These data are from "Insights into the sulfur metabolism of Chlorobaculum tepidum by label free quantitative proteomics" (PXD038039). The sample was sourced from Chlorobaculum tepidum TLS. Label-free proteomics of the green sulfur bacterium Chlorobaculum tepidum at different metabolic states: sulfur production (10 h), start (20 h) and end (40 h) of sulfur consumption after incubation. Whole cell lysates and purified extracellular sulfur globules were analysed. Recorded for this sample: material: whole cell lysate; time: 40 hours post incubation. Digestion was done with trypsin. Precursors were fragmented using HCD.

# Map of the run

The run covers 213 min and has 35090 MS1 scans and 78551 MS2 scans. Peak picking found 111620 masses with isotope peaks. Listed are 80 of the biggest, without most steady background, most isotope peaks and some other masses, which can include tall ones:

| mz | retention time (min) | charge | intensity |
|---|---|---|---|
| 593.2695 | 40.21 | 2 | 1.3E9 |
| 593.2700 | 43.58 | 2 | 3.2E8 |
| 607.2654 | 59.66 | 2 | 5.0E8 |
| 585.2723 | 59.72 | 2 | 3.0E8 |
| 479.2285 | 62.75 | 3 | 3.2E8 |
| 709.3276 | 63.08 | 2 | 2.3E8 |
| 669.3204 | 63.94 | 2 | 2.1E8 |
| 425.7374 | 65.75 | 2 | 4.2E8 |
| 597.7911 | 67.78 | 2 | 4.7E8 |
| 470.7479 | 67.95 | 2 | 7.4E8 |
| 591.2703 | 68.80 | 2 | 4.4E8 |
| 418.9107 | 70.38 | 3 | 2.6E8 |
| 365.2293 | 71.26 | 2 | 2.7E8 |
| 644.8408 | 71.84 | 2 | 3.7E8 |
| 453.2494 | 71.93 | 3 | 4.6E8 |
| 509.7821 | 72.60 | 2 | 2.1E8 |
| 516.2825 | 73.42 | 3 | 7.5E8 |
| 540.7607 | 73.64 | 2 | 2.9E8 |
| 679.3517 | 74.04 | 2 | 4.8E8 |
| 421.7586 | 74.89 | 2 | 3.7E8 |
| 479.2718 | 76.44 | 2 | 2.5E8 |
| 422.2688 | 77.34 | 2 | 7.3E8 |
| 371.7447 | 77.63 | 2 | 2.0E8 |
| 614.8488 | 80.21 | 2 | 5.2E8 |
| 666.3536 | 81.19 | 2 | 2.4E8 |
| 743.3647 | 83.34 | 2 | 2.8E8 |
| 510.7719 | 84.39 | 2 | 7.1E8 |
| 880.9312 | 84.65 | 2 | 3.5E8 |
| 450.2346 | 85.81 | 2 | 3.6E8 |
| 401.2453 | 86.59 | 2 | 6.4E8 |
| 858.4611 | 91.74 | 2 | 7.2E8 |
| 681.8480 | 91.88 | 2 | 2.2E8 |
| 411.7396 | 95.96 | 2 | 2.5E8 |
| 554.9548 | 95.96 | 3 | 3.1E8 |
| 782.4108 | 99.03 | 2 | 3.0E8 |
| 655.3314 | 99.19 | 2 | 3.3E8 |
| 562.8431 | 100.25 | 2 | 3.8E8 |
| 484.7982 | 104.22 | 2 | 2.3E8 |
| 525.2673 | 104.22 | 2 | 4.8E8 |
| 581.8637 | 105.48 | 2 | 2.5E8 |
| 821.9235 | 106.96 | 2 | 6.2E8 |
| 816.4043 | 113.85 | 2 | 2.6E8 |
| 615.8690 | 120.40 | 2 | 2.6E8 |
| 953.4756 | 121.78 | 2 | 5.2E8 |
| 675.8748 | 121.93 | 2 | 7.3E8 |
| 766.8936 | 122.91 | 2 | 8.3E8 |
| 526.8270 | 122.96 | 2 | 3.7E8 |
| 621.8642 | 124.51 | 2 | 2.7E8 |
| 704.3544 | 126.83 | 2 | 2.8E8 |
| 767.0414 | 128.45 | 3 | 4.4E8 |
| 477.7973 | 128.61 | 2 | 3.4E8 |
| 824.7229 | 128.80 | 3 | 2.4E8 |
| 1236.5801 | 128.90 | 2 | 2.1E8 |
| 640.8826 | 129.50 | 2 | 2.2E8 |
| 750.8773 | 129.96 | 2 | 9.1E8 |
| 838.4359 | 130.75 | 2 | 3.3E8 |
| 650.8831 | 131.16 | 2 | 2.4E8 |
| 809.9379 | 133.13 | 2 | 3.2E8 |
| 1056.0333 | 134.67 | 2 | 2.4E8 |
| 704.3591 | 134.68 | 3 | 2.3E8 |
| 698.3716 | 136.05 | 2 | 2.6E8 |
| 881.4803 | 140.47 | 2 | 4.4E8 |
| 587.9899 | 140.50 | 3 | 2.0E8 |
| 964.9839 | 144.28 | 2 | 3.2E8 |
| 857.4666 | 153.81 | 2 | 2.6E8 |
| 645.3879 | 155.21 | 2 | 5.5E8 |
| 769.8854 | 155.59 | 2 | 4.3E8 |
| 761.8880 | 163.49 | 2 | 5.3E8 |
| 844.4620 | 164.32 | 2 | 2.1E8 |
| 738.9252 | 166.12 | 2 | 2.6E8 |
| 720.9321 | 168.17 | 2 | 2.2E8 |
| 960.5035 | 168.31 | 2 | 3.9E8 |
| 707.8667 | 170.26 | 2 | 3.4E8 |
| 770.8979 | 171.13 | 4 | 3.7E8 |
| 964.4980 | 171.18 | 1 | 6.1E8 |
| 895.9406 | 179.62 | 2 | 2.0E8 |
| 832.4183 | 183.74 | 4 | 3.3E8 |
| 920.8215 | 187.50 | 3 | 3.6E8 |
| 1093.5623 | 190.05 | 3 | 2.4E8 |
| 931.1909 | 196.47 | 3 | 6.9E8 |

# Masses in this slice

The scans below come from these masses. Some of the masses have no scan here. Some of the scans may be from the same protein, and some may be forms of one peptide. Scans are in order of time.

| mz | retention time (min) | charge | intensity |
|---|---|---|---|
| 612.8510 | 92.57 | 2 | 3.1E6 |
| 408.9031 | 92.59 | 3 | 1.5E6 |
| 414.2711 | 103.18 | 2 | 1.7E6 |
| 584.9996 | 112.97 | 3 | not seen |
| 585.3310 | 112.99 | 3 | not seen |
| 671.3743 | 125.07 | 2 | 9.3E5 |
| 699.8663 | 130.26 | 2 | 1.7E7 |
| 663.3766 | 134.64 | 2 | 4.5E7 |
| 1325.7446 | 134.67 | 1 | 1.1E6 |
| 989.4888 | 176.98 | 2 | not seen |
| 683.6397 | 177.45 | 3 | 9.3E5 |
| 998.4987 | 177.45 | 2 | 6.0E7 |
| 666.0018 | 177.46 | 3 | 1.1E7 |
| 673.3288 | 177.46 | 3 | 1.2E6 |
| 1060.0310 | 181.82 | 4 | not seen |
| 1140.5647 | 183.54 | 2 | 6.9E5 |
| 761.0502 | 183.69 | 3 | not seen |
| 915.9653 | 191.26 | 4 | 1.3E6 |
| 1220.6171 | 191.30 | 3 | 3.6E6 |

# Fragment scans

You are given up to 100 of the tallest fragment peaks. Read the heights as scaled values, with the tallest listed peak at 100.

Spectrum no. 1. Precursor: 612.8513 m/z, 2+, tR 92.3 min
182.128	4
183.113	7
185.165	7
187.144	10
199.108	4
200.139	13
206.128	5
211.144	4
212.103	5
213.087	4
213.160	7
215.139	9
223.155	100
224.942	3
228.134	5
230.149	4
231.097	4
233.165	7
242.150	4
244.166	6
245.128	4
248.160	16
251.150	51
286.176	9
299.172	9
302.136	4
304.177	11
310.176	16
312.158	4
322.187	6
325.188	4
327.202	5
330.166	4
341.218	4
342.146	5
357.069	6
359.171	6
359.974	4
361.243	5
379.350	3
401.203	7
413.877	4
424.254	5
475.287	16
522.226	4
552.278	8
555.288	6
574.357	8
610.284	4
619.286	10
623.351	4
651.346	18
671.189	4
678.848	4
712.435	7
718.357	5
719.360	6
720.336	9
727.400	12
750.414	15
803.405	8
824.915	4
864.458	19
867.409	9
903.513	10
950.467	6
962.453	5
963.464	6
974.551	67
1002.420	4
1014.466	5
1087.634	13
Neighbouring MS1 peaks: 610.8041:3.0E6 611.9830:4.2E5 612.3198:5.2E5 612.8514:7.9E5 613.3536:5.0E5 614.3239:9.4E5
First choice: HIATEVVNITK
Confidence in the match: confident
Annotated peaks: 187.14 is internal IT-CO, 200.14 is internal NI-CO, 213.09 is internal TE-H2O, 215.14 is internal IT, 223.16 is a2, 228.13 is internal NI, 230.15 is y2-H2O, 231.10 is internal TE, 248.16 is y2, 251.15 is b2, 286.18 is internal IAT, 302.14 is internal ATE, 304.18 is b3-H2O, 312.16 is internal TEV-H2O, 322.19 is b3, 327.20 is internal VNI, 330.17 is internal TEV, 361.24 is y3, 401.20 is internal ATEV, 475.29 is y4, 552.28 is b5, 574.36 is y5, 623.35 is a6, 651.35 is b6, 750.41 is b7, 864.46 is b8, 903.51 is y8, 974.55 is y9, 1087.63 is y10
Probably mixed in: NPFFTPAM[+15.9949]ER, charge 2, m/z 613.29; its peaks: 212.10 is b2, 359.17 is b3, 619.29 is y5, 720.34 is y6, 1014.47 is y8

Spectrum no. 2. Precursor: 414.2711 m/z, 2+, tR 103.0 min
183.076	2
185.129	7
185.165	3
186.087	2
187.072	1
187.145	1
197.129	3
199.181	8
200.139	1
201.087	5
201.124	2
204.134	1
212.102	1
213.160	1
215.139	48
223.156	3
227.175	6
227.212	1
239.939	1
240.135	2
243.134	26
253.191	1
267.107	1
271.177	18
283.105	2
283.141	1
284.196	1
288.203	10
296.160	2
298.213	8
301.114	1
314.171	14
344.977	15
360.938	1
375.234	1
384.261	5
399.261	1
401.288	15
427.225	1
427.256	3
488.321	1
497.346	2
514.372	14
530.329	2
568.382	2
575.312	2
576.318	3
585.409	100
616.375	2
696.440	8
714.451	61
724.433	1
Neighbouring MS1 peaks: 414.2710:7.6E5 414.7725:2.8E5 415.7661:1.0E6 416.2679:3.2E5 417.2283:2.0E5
First choice: IEALIIR
Confidence in the match: possible
Alternatives: LEAILIR - possible
Annotated peaks, taking the likeliest candidate: 183.08 is internal EA-H2O, 185.13 is internal AL, 199.18 is internal LI-CO, 201.09 is internal EA, 215.14 is a2, 227.18 is internal LI, 243.13 is b2, 271.18 is y2-NH3, 288.20 is y2, 296.16 is b3-H2O, 298.21 is internal ALI, 314.17 is b3, 384.26 is y3-NH3, 399.26 is a4, 401.29 is y3, 427.26 is b4, 497.35 is y4-NH3, 514.37 is y4, 568.38 is y5-NH3, 585.41 is y5, 696.44 is y6-H2O, 714.45 is y6

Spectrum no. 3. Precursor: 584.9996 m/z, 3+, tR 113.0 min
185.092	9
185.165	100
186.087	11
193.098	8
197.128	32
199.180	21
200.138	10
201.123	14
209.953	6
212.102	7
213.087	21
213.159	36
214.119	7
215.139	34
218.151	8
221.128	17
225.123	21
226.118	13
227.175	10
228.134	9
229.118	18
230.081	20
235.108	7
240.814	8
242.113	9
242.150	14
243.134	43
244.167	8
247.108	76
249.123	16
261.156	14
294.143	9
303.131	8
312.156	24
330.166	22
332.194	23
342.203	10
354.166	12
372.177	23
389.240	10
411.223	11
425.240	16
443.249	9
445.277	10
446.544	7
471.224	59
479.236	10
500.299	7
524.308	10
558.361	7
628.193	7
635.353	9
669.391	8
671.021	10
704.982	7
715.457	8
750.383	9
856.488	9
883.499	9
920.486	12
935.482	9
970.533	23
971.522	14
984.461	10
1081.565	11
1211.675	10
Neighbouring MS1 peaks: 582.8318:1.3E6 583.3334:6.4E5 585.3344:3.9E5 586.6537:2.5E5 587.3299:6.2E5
First choice: IVETVLQSNT[-18.0106]QLIANK
Confidence in the match: likely
Alternatives: IVETVLQS[-18.0106]NTQLIANK - unlikely
Annotated peaks, taking the likeliest candidate: 185.17 is a2, 213.16 is b2, 261.16 is y2, 312.16 is internal VET-H2O, 330.17 is internal VET, 332.19 is y3, 342.20 is b3, 425.24 is b4-H2O, 443.25 is b4, 445.28 is y4, 524.31 is b5-H2O, 558.36 is y5, 669.39 is y6-NH3, 883.50 is y8, 970.53 is y9, 1081.57 is y10-NH3, 1211.68 is y11

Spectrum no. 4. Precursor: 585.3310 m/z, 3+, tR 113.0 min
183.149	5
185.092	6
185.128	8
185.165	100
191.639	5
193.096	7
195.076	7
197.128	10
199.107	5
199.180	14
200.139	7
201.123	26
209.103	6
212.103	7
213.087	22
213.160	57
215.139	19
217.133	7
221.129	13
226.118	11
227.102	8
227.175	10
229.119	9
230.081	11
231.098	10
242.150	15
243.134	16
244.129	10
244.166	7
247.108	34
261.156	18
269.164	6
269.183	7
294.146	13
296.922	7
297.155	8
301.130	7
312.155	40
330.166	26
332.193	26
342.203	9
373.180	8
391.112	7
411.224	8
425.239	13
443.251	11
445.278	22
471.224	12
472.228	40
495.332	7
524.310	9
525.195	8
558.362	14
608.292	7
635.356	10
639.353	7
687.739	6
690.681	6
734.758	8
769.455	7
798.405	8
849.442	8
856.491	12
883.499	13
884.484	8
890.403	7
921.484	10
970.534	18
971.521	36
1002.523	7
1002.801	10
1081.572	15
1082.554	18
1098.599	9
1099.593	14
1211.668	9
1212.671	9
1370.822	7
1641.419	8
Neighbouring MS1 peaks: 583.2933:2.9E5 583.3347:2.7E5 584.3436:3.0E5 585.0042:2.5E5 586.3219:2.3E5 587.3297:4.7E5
First choice: IVETVLQSN[-17.0265]TQLIANK
Confidence in the match: unlikely
Annotated peaks: 185.17 is a2, 213.16 is b2, 244.13 is y2-NH3, 261.16 is y2, 312.16 is internal VET-H2O, 330.17 is internal VET, 332.19 is y3, 342.20 is b3, 425.24 is b4-H2O, 443.25 is b4, 445.28 is y4, 524.31 is b5-H2O, 558.36 is y5, 769.46 is y7-H2O, 884.48 is y8, 971.52 is y9, 1081.57 is y10-H2O, 1082.55 is y10-NH3, 1212.67 is y11

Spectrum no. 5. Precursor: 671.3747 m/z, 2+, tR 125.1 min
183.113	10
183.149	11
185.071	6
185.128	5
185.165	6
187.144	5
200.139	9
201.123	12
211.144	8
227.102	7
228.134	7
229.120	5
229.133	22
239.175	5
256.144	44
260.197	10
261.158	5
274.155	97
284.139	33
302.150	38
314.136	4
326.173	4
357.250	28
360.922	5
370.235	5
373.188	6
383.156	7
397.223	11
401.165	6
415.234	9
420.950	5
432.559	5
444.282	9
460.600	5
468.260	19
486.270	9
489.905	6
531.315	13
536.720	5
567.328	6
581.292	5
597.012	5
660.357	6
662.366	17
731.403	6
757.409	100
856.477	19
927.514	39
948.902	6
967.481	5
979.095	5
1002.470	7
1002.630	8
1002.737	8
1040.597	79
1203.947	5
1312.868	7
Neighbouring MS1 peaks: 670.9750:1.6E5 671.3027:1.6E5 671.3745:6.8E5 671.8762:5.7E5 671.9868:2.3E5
First choice: W[+15.9949]VLAVPESSPIK
Confidence in the match: likely
Annotated peaks: 183.15 is internal PI-CO, 185.13 is internal LA, 211.14 is internal PI, 227.10 is internal PE, 260.20 is y2, 274.16 is a2, 284.14 is b2-H2O, 302.15 is b2, 314.14 is internal PES, 326.17 is internal VPE, 357.25 is y3, 397.22 is b3-H2O, 401.17 is internal PESS, 415.23 is b3, 444.28 is y4, 468.26 is b4-H2O, 486.27 is b4, 531.32 is y5, 567.33 is b5-H2O, 660.36 is y6, 662.37 is prec-H2O++, 757.41 is y7, 856.48 is y8, 927.51 is y9, 967.48 is b9-H2O, 1040.60 is y10

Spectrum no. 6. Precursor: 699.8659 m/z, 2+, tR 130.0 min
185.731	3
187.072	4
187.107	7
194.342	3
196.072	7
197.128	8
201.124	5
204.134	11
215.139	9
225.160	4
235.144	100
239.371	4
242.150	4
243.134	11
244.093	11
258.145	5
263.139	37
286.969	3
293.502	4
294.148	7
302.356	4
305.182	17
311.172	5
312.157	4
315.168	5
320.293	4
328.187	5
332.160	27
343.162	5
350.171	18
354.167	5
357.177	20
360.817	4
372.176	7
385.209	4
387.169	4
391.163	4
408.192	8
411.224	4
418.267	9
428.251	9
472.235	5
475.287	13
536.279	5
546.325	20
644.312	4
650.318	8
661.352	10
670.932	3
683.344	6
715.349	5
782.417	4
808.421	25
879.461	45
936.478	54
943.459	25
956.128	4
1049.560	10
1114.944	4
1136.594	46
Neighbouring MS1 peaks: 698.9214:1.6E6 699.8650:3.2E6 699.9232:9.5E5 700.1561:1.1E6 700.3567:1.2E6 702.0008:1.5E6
First choice: YVSLGAFDAGLTGK
Confidence in the match: confident
Annotated peaks: 187.07 is internal DA, 187.11 is y2-NH3, 197.13 is internal LT-H2O, 201.12 is internal SL, 204.13 is y2, 215.14 is internal LT, 235.14 is a2, 244.09 is internal DAG, 258.15 is internal SLG, 263.14 is b2, 305.18 is y3, 332.16 is b3-H2O, 350.17 is b3, 391.16 is internal GAFD, 418.27 is y4, 475.29 is y5, 546.33 is y6, 661.35 is y7, 808.42 is y8, 879.46 is y9, 936.48 is y10, 1049.56 is y11, 1136.59 is y12
Probably mixed in: LGADVPYFLEM[+15.9949]K, charge 2, m/z 699.85; its peaks: 242.15 is b3, 294.15 is y2, 357.18 is b4, 683.34 is y5, 943.46 is y7

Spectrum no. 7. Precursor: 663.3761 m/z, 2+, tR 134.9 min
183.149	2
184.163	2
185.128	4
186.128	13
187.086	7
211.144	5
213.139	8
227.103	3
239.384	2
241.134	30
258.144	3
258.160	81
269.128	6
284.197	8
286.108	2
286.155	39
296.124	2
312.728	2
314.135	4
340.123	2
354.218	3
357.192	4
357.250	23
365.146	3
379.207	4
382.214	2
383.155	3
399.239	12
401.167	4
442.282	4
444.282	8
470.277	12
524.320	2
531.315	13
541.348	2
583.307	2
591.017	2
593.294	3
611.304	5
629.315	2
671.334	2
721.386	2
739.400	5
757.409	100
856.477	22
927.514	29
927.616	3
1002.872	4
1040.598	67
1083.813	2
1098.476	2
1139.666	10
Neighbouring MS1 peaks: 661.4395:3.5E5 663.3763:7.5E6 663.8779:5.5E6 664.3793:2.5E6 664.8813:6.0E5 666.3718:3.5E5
First choice: WVLAVPESSPIK
Confidence in the match: confident
Annotated peaks: 183.15 is internal PI-CO, 185.13 is internal LA, 211.14 is internal PI, 227.10 is internal PE, 258.16 is a2, 284.20 is internal VLA, 286.16 is b2, 296.12 is internal PES-H2O, 314.14 is internal PES, 357.25 is y3, 379.21 is y7++, 399.24 is b3, 401.17 is internal PESS, 442.28 is a4, 444.28 is y4, 470.28 is b4, 531.32 is y5, 611.30 is internal PESSPI, 739.40 is y7-H2O, 757.41 is y7, 856.48 is y8, 927.51 is y9, 1040.60 is y10, 1139.67 is y11

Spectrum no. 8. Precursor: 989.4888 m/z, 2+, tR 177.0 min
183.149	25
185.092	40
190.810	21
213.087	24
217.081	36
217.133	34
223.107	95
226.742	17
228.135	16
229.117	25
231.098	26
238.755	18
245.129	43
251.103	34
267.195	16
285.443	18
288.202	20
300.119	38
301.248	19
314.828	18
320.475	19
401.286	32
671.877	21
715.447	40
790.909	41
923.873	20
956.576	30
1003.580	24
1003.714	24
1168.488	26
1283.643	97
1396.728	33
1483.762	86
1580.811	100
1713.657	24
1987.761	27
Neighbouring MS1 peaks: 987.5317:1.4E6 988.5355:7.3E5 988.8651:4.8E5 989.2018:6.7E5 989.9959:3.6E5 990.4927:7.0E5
First choice: SYFPSID[-18.0106]DDELEAILIR
Confidence in the match: unlikely
Alternatives: SYFPSIDD[-18.0106]DELEAILIR - unlikely; SYFPSIDDD[-18.0106]ELEAILIR - unlikely
Annotated peaks, taking the likeliest candidate: 185.09 is internal PS, 217.13 is internal FP-CO, 223.11 is a2, 245.13 is internal FP, 251.10 is b2, 288.20 is y2, 401.29 is y3, 790.91 is y14++, 956.58 is y8, 1283.64 is y11, 1396.73 is y12, 1483.76 is y13, 1580.81 is y14

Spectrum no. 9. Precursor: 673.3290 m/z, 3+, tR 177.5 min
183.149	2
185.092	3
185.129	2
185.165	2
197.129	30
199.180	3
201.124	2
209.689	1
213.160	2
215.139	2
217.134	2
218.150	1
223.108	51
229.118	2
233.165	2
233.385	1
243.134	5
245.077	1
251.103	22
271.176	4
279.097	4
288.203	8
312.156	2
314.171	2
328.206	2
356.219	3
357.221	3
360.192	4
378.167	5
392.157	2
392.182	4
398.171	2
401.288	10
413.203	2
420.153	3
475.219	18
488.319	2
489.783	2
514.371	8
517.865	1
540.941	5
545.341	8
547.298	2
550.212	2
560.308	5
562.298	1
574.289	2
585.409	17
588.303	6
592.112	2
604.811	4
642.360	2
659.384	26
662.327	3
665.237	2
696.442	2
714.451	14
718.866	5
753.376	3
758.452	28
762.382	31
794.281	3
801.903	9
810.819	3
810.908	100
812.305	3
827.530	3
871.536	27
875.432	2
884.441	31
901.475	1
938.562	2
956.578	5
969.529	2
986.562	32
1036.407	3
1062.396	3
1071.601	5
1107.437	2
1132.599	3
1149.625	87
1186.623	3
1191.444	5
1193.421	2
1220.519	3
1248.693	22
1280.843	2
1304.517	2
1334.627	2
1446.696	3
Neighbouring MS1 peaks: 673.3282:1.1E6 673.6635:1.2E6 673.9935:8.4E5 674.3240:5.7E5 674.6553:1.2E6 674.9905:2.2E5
First choice: SYFPSIDDDELEAILIR with a sodium ion in place of a proton (+21.982 Da) (unlocalised)
Confidence in the match: probable
Annotated peaks: 185.09 is internal PS, 185.13 is internal AI, 201.12 is internal SI, 215.14 is internal EL-CO, 223.11 is a2, 229.12 is internal ID, 243.13 is internal EL, 245.08 is internal DE, 251.10 is b2, 271.18 is y2-NH3, 288.20 is y2, 314.17 is internal LEA, 398.17 is b3, 401.29 is y3, 413.20 is internal PSID, 514.37 is y4, 540.94 is y14+++, 550.21 is internal PSIDD[+21.9819], 585.41 is y5, 604.81 is y10++, 662.33 is y11++, 665.24 is internal PSIDD[+21.9819]D, 696.44 is y6-H2O, 714.45 is y6, 718.87 is y12++, 753.38 is y13-H2O++, 762.38 is y13++, 801.90 is y14-H2O++, 810.91 is y14++, 827.53 is y7, 875.43 is y15-H2O++, 884.44 is y15++, 938.56 is y8-H2O, 956.58 is y8, 1062.40 is b9, 1071.60 is y9, 1191.44 is b10

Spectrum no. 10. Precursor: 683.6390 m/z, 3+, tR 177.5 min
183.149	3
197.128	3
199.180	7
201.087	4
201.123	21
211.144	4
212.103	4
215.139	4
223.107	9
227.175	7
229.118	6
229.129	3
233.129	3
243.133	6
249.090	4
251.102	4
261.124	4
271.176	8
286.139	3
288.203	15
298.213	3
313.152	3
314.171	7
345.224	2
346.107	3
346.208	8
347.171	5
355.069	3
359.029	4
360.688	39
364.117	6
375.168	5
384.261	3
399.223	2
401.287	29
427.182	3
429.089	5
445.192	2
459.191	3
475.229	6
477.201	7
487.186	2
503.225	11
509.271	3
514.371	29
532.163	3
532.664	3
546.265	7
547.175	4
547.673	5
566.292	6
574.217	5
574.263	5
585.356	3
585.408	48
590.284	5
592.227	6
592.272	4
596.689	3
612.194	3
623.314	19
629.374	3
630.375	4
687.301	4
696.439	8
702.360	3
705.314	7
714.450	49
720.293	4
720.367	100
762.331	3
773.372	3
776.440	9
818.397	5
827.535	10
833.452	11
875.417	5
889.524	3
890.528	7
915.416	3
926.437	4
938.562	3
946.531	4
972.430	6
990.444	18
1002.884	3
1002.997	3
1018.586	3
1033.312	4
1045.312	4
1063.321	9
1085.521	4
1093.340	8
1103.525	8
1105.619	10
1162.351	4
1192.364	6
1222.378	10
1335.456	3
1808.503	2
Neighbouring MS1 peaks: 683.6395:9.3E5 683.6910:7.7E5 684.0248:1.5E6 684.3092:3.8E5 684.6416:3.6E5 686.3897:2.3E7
Relative to scan 9, this peptide measures about 30.93 Da heavier. The peaks in common include scan 9's b2, y2, y3, y4, y5, y6 and y7. Shifted by that mass: scan 9's b9 to 1093.34, b10 to 1222.38.
First choice: SYFPSIDDDELEAILIR + an iron(III) ion in place of three protons (+52.911 Da) (site open)
Confidence in the match: probable
Annotated peaks: 223.11 is a2, 251.10 is b2, 271.18 is y2-NH3, 288.20 is y2, 298.21 is internal AIL, 314.17 is internal LEA, 384.26 is y3-NH3, 401.29 is y3, 514.37 is y4, 585.41 is y5, 696.44 is y6-H2O, 714.45 is y6, 827.54 is y7, 938.56 is y8-H2O, 972.43 is y16-H2O++, 1093.34 is b9, 1222.38 is b10, 1335.46 is b11

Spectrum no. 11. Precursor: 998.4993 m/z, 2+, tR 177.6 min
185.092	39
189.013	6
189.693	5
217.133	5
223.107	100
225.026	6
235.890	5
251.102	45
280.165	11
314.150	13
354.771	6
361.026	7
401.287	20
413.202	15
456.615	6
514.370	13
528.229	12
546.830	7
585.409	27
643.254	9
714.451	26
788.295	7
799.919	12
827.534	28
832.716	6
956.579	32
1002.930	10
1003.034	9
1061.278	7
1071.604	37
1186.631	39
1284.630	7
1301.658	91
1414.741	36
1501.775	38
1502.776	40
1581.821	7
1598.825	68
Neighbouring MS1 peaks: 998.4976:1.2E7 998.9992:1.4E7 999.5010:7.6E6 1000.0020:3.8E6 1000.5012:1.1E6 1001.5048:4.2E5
Relative to scan 9, this peptide measures about 21.98 Da lighter. Recurring here: scan 9's b2, y3, y4, y5, y6, y7, y8 and y9. Moved by the same mass, divided by the ion's charge: scan 9's y14++ to 799.92.
First choice: SYFPSIDDDELEAILIR
Confidence in the match: confident
Annotated peaks: 185.09 is internal PS, 223.11 is a2, 251.10 is b2, 401.29 is y3, 413.20 is internal PSID, 514.37 is y4, 528.23 is internal PSIDD, 585.41 is y5, 643.25 is internal PSIDDD, 714.45 is y6, 799.92 is y14++, 827.53 is y7, 956.58 is y8, 1071.60 is y9, 1186.63 is y10, 1284.63 is y11-NH3, 1301.66 is y11, 1414.74 is y12, 1501.78 is y13, 1502.78 is y13 13C, 1598.83 is y14

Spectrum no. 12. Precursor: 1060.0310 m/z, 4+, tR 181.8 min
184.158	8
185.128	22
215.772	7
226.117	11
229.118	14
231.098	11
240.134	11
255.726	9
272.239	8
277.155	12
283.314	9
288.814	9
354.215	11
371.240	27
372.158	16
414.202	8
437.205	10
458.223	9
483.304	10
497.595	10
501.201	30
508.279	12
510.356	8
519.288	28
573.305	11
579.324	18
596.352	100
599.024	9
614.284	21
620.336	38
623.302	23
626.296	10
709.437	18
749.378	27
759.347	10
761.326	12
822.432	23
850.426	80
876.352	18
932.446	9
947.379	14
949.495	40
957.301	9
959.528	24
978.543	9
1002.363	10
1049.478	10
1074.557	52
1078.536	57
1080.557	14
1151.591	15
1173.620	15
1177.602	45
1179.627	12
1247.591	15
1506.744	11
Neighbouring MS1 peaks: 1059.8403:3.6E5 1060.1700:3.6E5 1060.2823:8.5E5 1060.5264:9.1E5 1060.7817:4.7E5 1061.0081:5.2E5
First choice: YLAENGVNASVEFSWGATEVKPPELADAIVEVTETGSSLR selected as M+1
Confidence in the match: probable
Annotated peaks: 277.16 is b2, 508.28 is internal PPELA, 519.29 is y5, 620.34 is y6, 623.30 is internal PPELAD, 749.38 is y7, 822.43 is y16-NH3++, 850.43 is y8, 932.45 is b9, 949.50 is y9, 1078.54 is y10, 1177.60 is y11, 1247.59 is b12

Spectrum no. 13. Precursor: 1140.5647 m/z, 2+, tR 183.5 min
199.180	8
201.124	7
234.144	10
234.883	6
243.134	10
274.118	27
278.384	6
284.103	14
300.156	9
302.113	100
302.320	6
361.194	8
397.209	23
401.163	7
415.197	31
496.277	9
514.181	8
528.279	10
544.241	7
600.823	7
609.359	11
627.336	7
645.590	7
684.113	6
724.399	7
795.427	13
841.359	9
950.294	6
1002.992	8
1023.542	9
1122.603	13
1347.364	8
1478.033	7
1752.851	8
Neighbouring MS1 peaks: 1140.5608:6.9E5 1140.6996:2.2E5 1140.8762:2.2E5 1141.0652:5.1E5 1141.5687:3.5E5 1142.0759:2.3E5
First choice: DWIIETDADVVEVADLVYSK
Confidence in the match: confident
Annotated peaks: 234.14 is y2, 243.13 is internal IE, 274.12 is a2, 284.10 is b2-H2O, 300.16 is internal EVA, 302.11 is b2, 397.21 is y3, 401.16 is internal DADV, 415.20 is b3, 496.28 is y4, 528.28 is b4, 609.36 is y5, 795.43 is y7, 1023.54 is y9, 1122.60 is y10, 1752.85 is y16

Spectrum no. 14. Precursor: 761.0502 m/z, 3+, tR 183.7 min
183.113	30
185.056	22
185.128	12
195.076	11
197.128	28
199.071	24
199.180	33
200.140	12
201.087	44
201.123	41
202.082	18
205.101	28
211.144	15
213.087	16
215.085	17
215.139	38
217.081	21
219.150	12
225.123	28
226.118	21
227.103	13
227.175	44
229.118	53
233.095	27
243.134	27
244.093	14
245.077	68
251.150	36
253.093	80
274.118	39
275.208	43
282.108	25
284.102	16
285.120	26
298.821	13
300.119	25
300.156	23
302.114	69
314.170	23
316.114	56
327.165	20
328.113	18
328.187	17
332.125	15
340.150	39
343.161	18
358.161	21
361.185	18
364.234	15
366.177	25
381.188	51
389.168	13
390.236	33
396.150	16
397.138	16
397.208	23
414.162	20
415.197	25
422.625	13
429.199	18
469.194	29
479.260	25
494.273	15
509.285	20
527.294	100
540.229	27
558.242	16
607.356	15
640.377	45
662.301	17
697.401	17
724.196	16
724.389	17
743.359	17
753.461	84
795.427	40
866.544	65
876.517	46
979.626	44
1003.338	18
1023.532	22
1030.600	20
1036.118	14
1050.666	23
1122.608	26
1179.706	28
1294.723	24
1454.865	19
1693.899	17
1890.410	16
First choice: DWIIETDADVVEVADLVYSK selected as M+1
Confidence in the match: probable
Annotated peaks: 274.12 is a2, 284.10 is b2-H2O, 302.11 is b2, 397.21 is y3, 415.20 is b3, 724.39 is y6, 795.43 is y7, 1023.53 is y9, 1122.61 is y10

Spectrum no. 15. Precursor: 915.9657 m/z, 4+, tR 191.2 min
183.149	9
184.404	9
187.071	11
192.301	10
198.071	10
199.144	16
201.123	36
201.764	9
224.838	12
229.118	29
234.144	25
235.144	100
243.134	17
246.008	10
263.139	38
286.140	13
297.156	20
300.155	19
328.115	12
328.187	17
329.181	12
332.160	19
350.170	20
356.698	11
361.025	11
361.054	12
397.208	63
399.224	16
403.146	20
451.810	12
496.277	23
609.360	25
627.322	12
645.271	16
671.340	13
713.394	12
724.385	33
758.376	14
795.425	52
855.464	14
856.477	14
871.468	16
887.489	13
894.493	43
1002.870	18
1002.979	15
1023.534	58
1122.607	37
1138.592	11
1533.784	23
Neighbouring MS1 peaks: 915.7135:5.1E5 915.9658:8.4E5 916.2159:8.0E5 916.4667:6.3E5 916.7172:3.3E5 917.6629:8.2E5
First choice: YVSLGAFDAGLTGKDWIIETDADVVEVADLVYSK selected as M+1
Confidence in the match: probable
Annotated peaks: 187.07 is internal DA, 199.14 is internal VV, 201.12 is internal SL, 229.12 is internal VE, 234.14 is y2, 235.14 is a2, 243.13 is internal IE, 263.14 is b2, 286.14 is internal ADV, 300.16 is internal EVA, 328.19 is internal VVE, 329.18 is internal SLGA, 332.16 is b3-H2O, 350.17 is b3, 397.21 is y3, 399.22 is internal VEVA, 403.15 is internal TDAD, 496.28 is y4, 609.36 is y5, 724.39 is y6, 795.43 is y7, 894.49 is y8, 1023.53 is y9, 1122.61 is y10

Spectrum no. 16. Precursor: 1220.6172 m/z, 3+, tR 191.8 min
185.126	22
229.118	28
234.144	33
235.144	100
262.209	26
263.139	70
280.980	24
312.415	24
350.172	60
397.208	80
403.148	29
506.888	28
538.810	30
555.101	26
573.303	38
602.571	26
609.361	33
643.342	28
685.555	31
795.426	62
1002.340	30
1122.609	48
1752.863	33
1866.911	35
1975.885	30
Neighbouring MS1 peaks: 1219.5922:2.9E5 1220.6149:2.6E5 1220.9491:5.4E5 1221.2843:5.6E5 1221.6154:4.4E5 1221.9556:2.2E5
Against scan 13, this peptide measures about 1379.71 Da heavier. Shared peaks include scan 13's y2, y3, y5, y7, y10 and y16.
First choice: YVSLGAFDAGLTGKDWIIETDADVVEVADLVYSK
Confidence in the match: possible
Annotated peaks: 229.12 is internal VE, 234.14 is y2, 235.14 is a2, 263.14 is b2, 350.17 is b3, 397.21 is y3, 403.15 is internal TDAD, 573.30 is b6-H2O, 609.36 is y5, 795.43 is y7, 1122.61 is y10, 1752.86 is y16

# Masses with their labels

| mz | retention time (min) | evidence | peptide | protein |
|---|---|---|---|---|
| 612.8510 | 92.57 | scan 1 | HIATEVVNITK | hisG |
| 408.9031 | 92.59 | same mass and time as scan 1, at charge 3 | HIATEVVNITK | hisG |
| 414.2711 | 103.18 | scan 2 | IEALIIR (I or L uncertain) | hisG |
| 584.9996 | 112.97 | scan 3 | IVETVLQSNT[-18.0106]QLIANK (site uncertain) | hisG |
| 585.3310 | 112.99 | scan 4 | IVETVLQSN[-17.0265]TQLIANK (only a guess) | hisG, if the peptide is right |
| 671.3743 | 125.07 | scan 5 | W[+15.9949]VLAVPESSPIK (uncertain) | hisG, if the peptide is right |
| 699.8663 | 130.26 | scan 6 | YVSLGAFDAGLTGK | hisG |
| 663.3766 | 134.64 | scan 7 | WVLAVPESSPIK | hisG |
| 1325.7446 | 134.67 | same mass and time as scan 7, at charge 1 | WVLAVPESSPIK | hisG |
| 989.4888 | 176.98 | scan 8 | SYFPSID[-18.0106]DDELEAILIR (site uncertain) | hisG |
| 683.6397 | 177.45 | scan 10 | SYFPSIDDDELEAILIR with an iron(III) ion in place of three protons (+52.911 Da); the site is not settled | hisG |
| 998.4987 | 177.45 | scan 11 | SYFPSIDDDELEAILIR | hisG |
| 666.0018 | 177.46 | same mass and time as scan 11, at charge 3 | SYFPSIDDDELEAILIR | hisG |
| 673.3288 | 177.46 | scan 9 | SYFPSIDDDELEAILIR with a sodium ion in place of a proton (+21.982 Da) (unlocalised) | hisG |
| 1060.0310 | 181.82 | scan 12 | YLAENGVNASVEFSWGATEVKPPELADAIVEVTETGSSLR selected as M+1 | hisG |
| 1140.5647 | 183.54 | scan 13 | DWIIETDADVVEVADLVYSK | hisG |
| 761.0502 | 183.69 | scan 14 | DWIIETDADVVEVADLVYSK selected as M+1 | hisG |
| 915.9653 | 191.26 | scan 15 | YVSLGAFDAGLTGKDWIIETDADVVEVADLVYSK selected as M+1 | hisG |
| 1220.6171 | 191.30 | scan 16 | YVSLGAFDAGLTGKDWIIETDADVVEVADLVYSK (uncertain) | hisG, if the peptide is right |

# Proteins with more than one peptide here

- Scans 1, 2, 3, 6, 7, 8, 9, 10, 11, 12, 13, 14 and 15: 9 peptides of ATP phosphoribosyltransferase (hisG, Q8KB10). These scans cover residues 37-53, 60-93, 101-112, 121-131, 133-172 and 178-193 of its 293 residues. Scans 4, 5 and 16 may belong here too.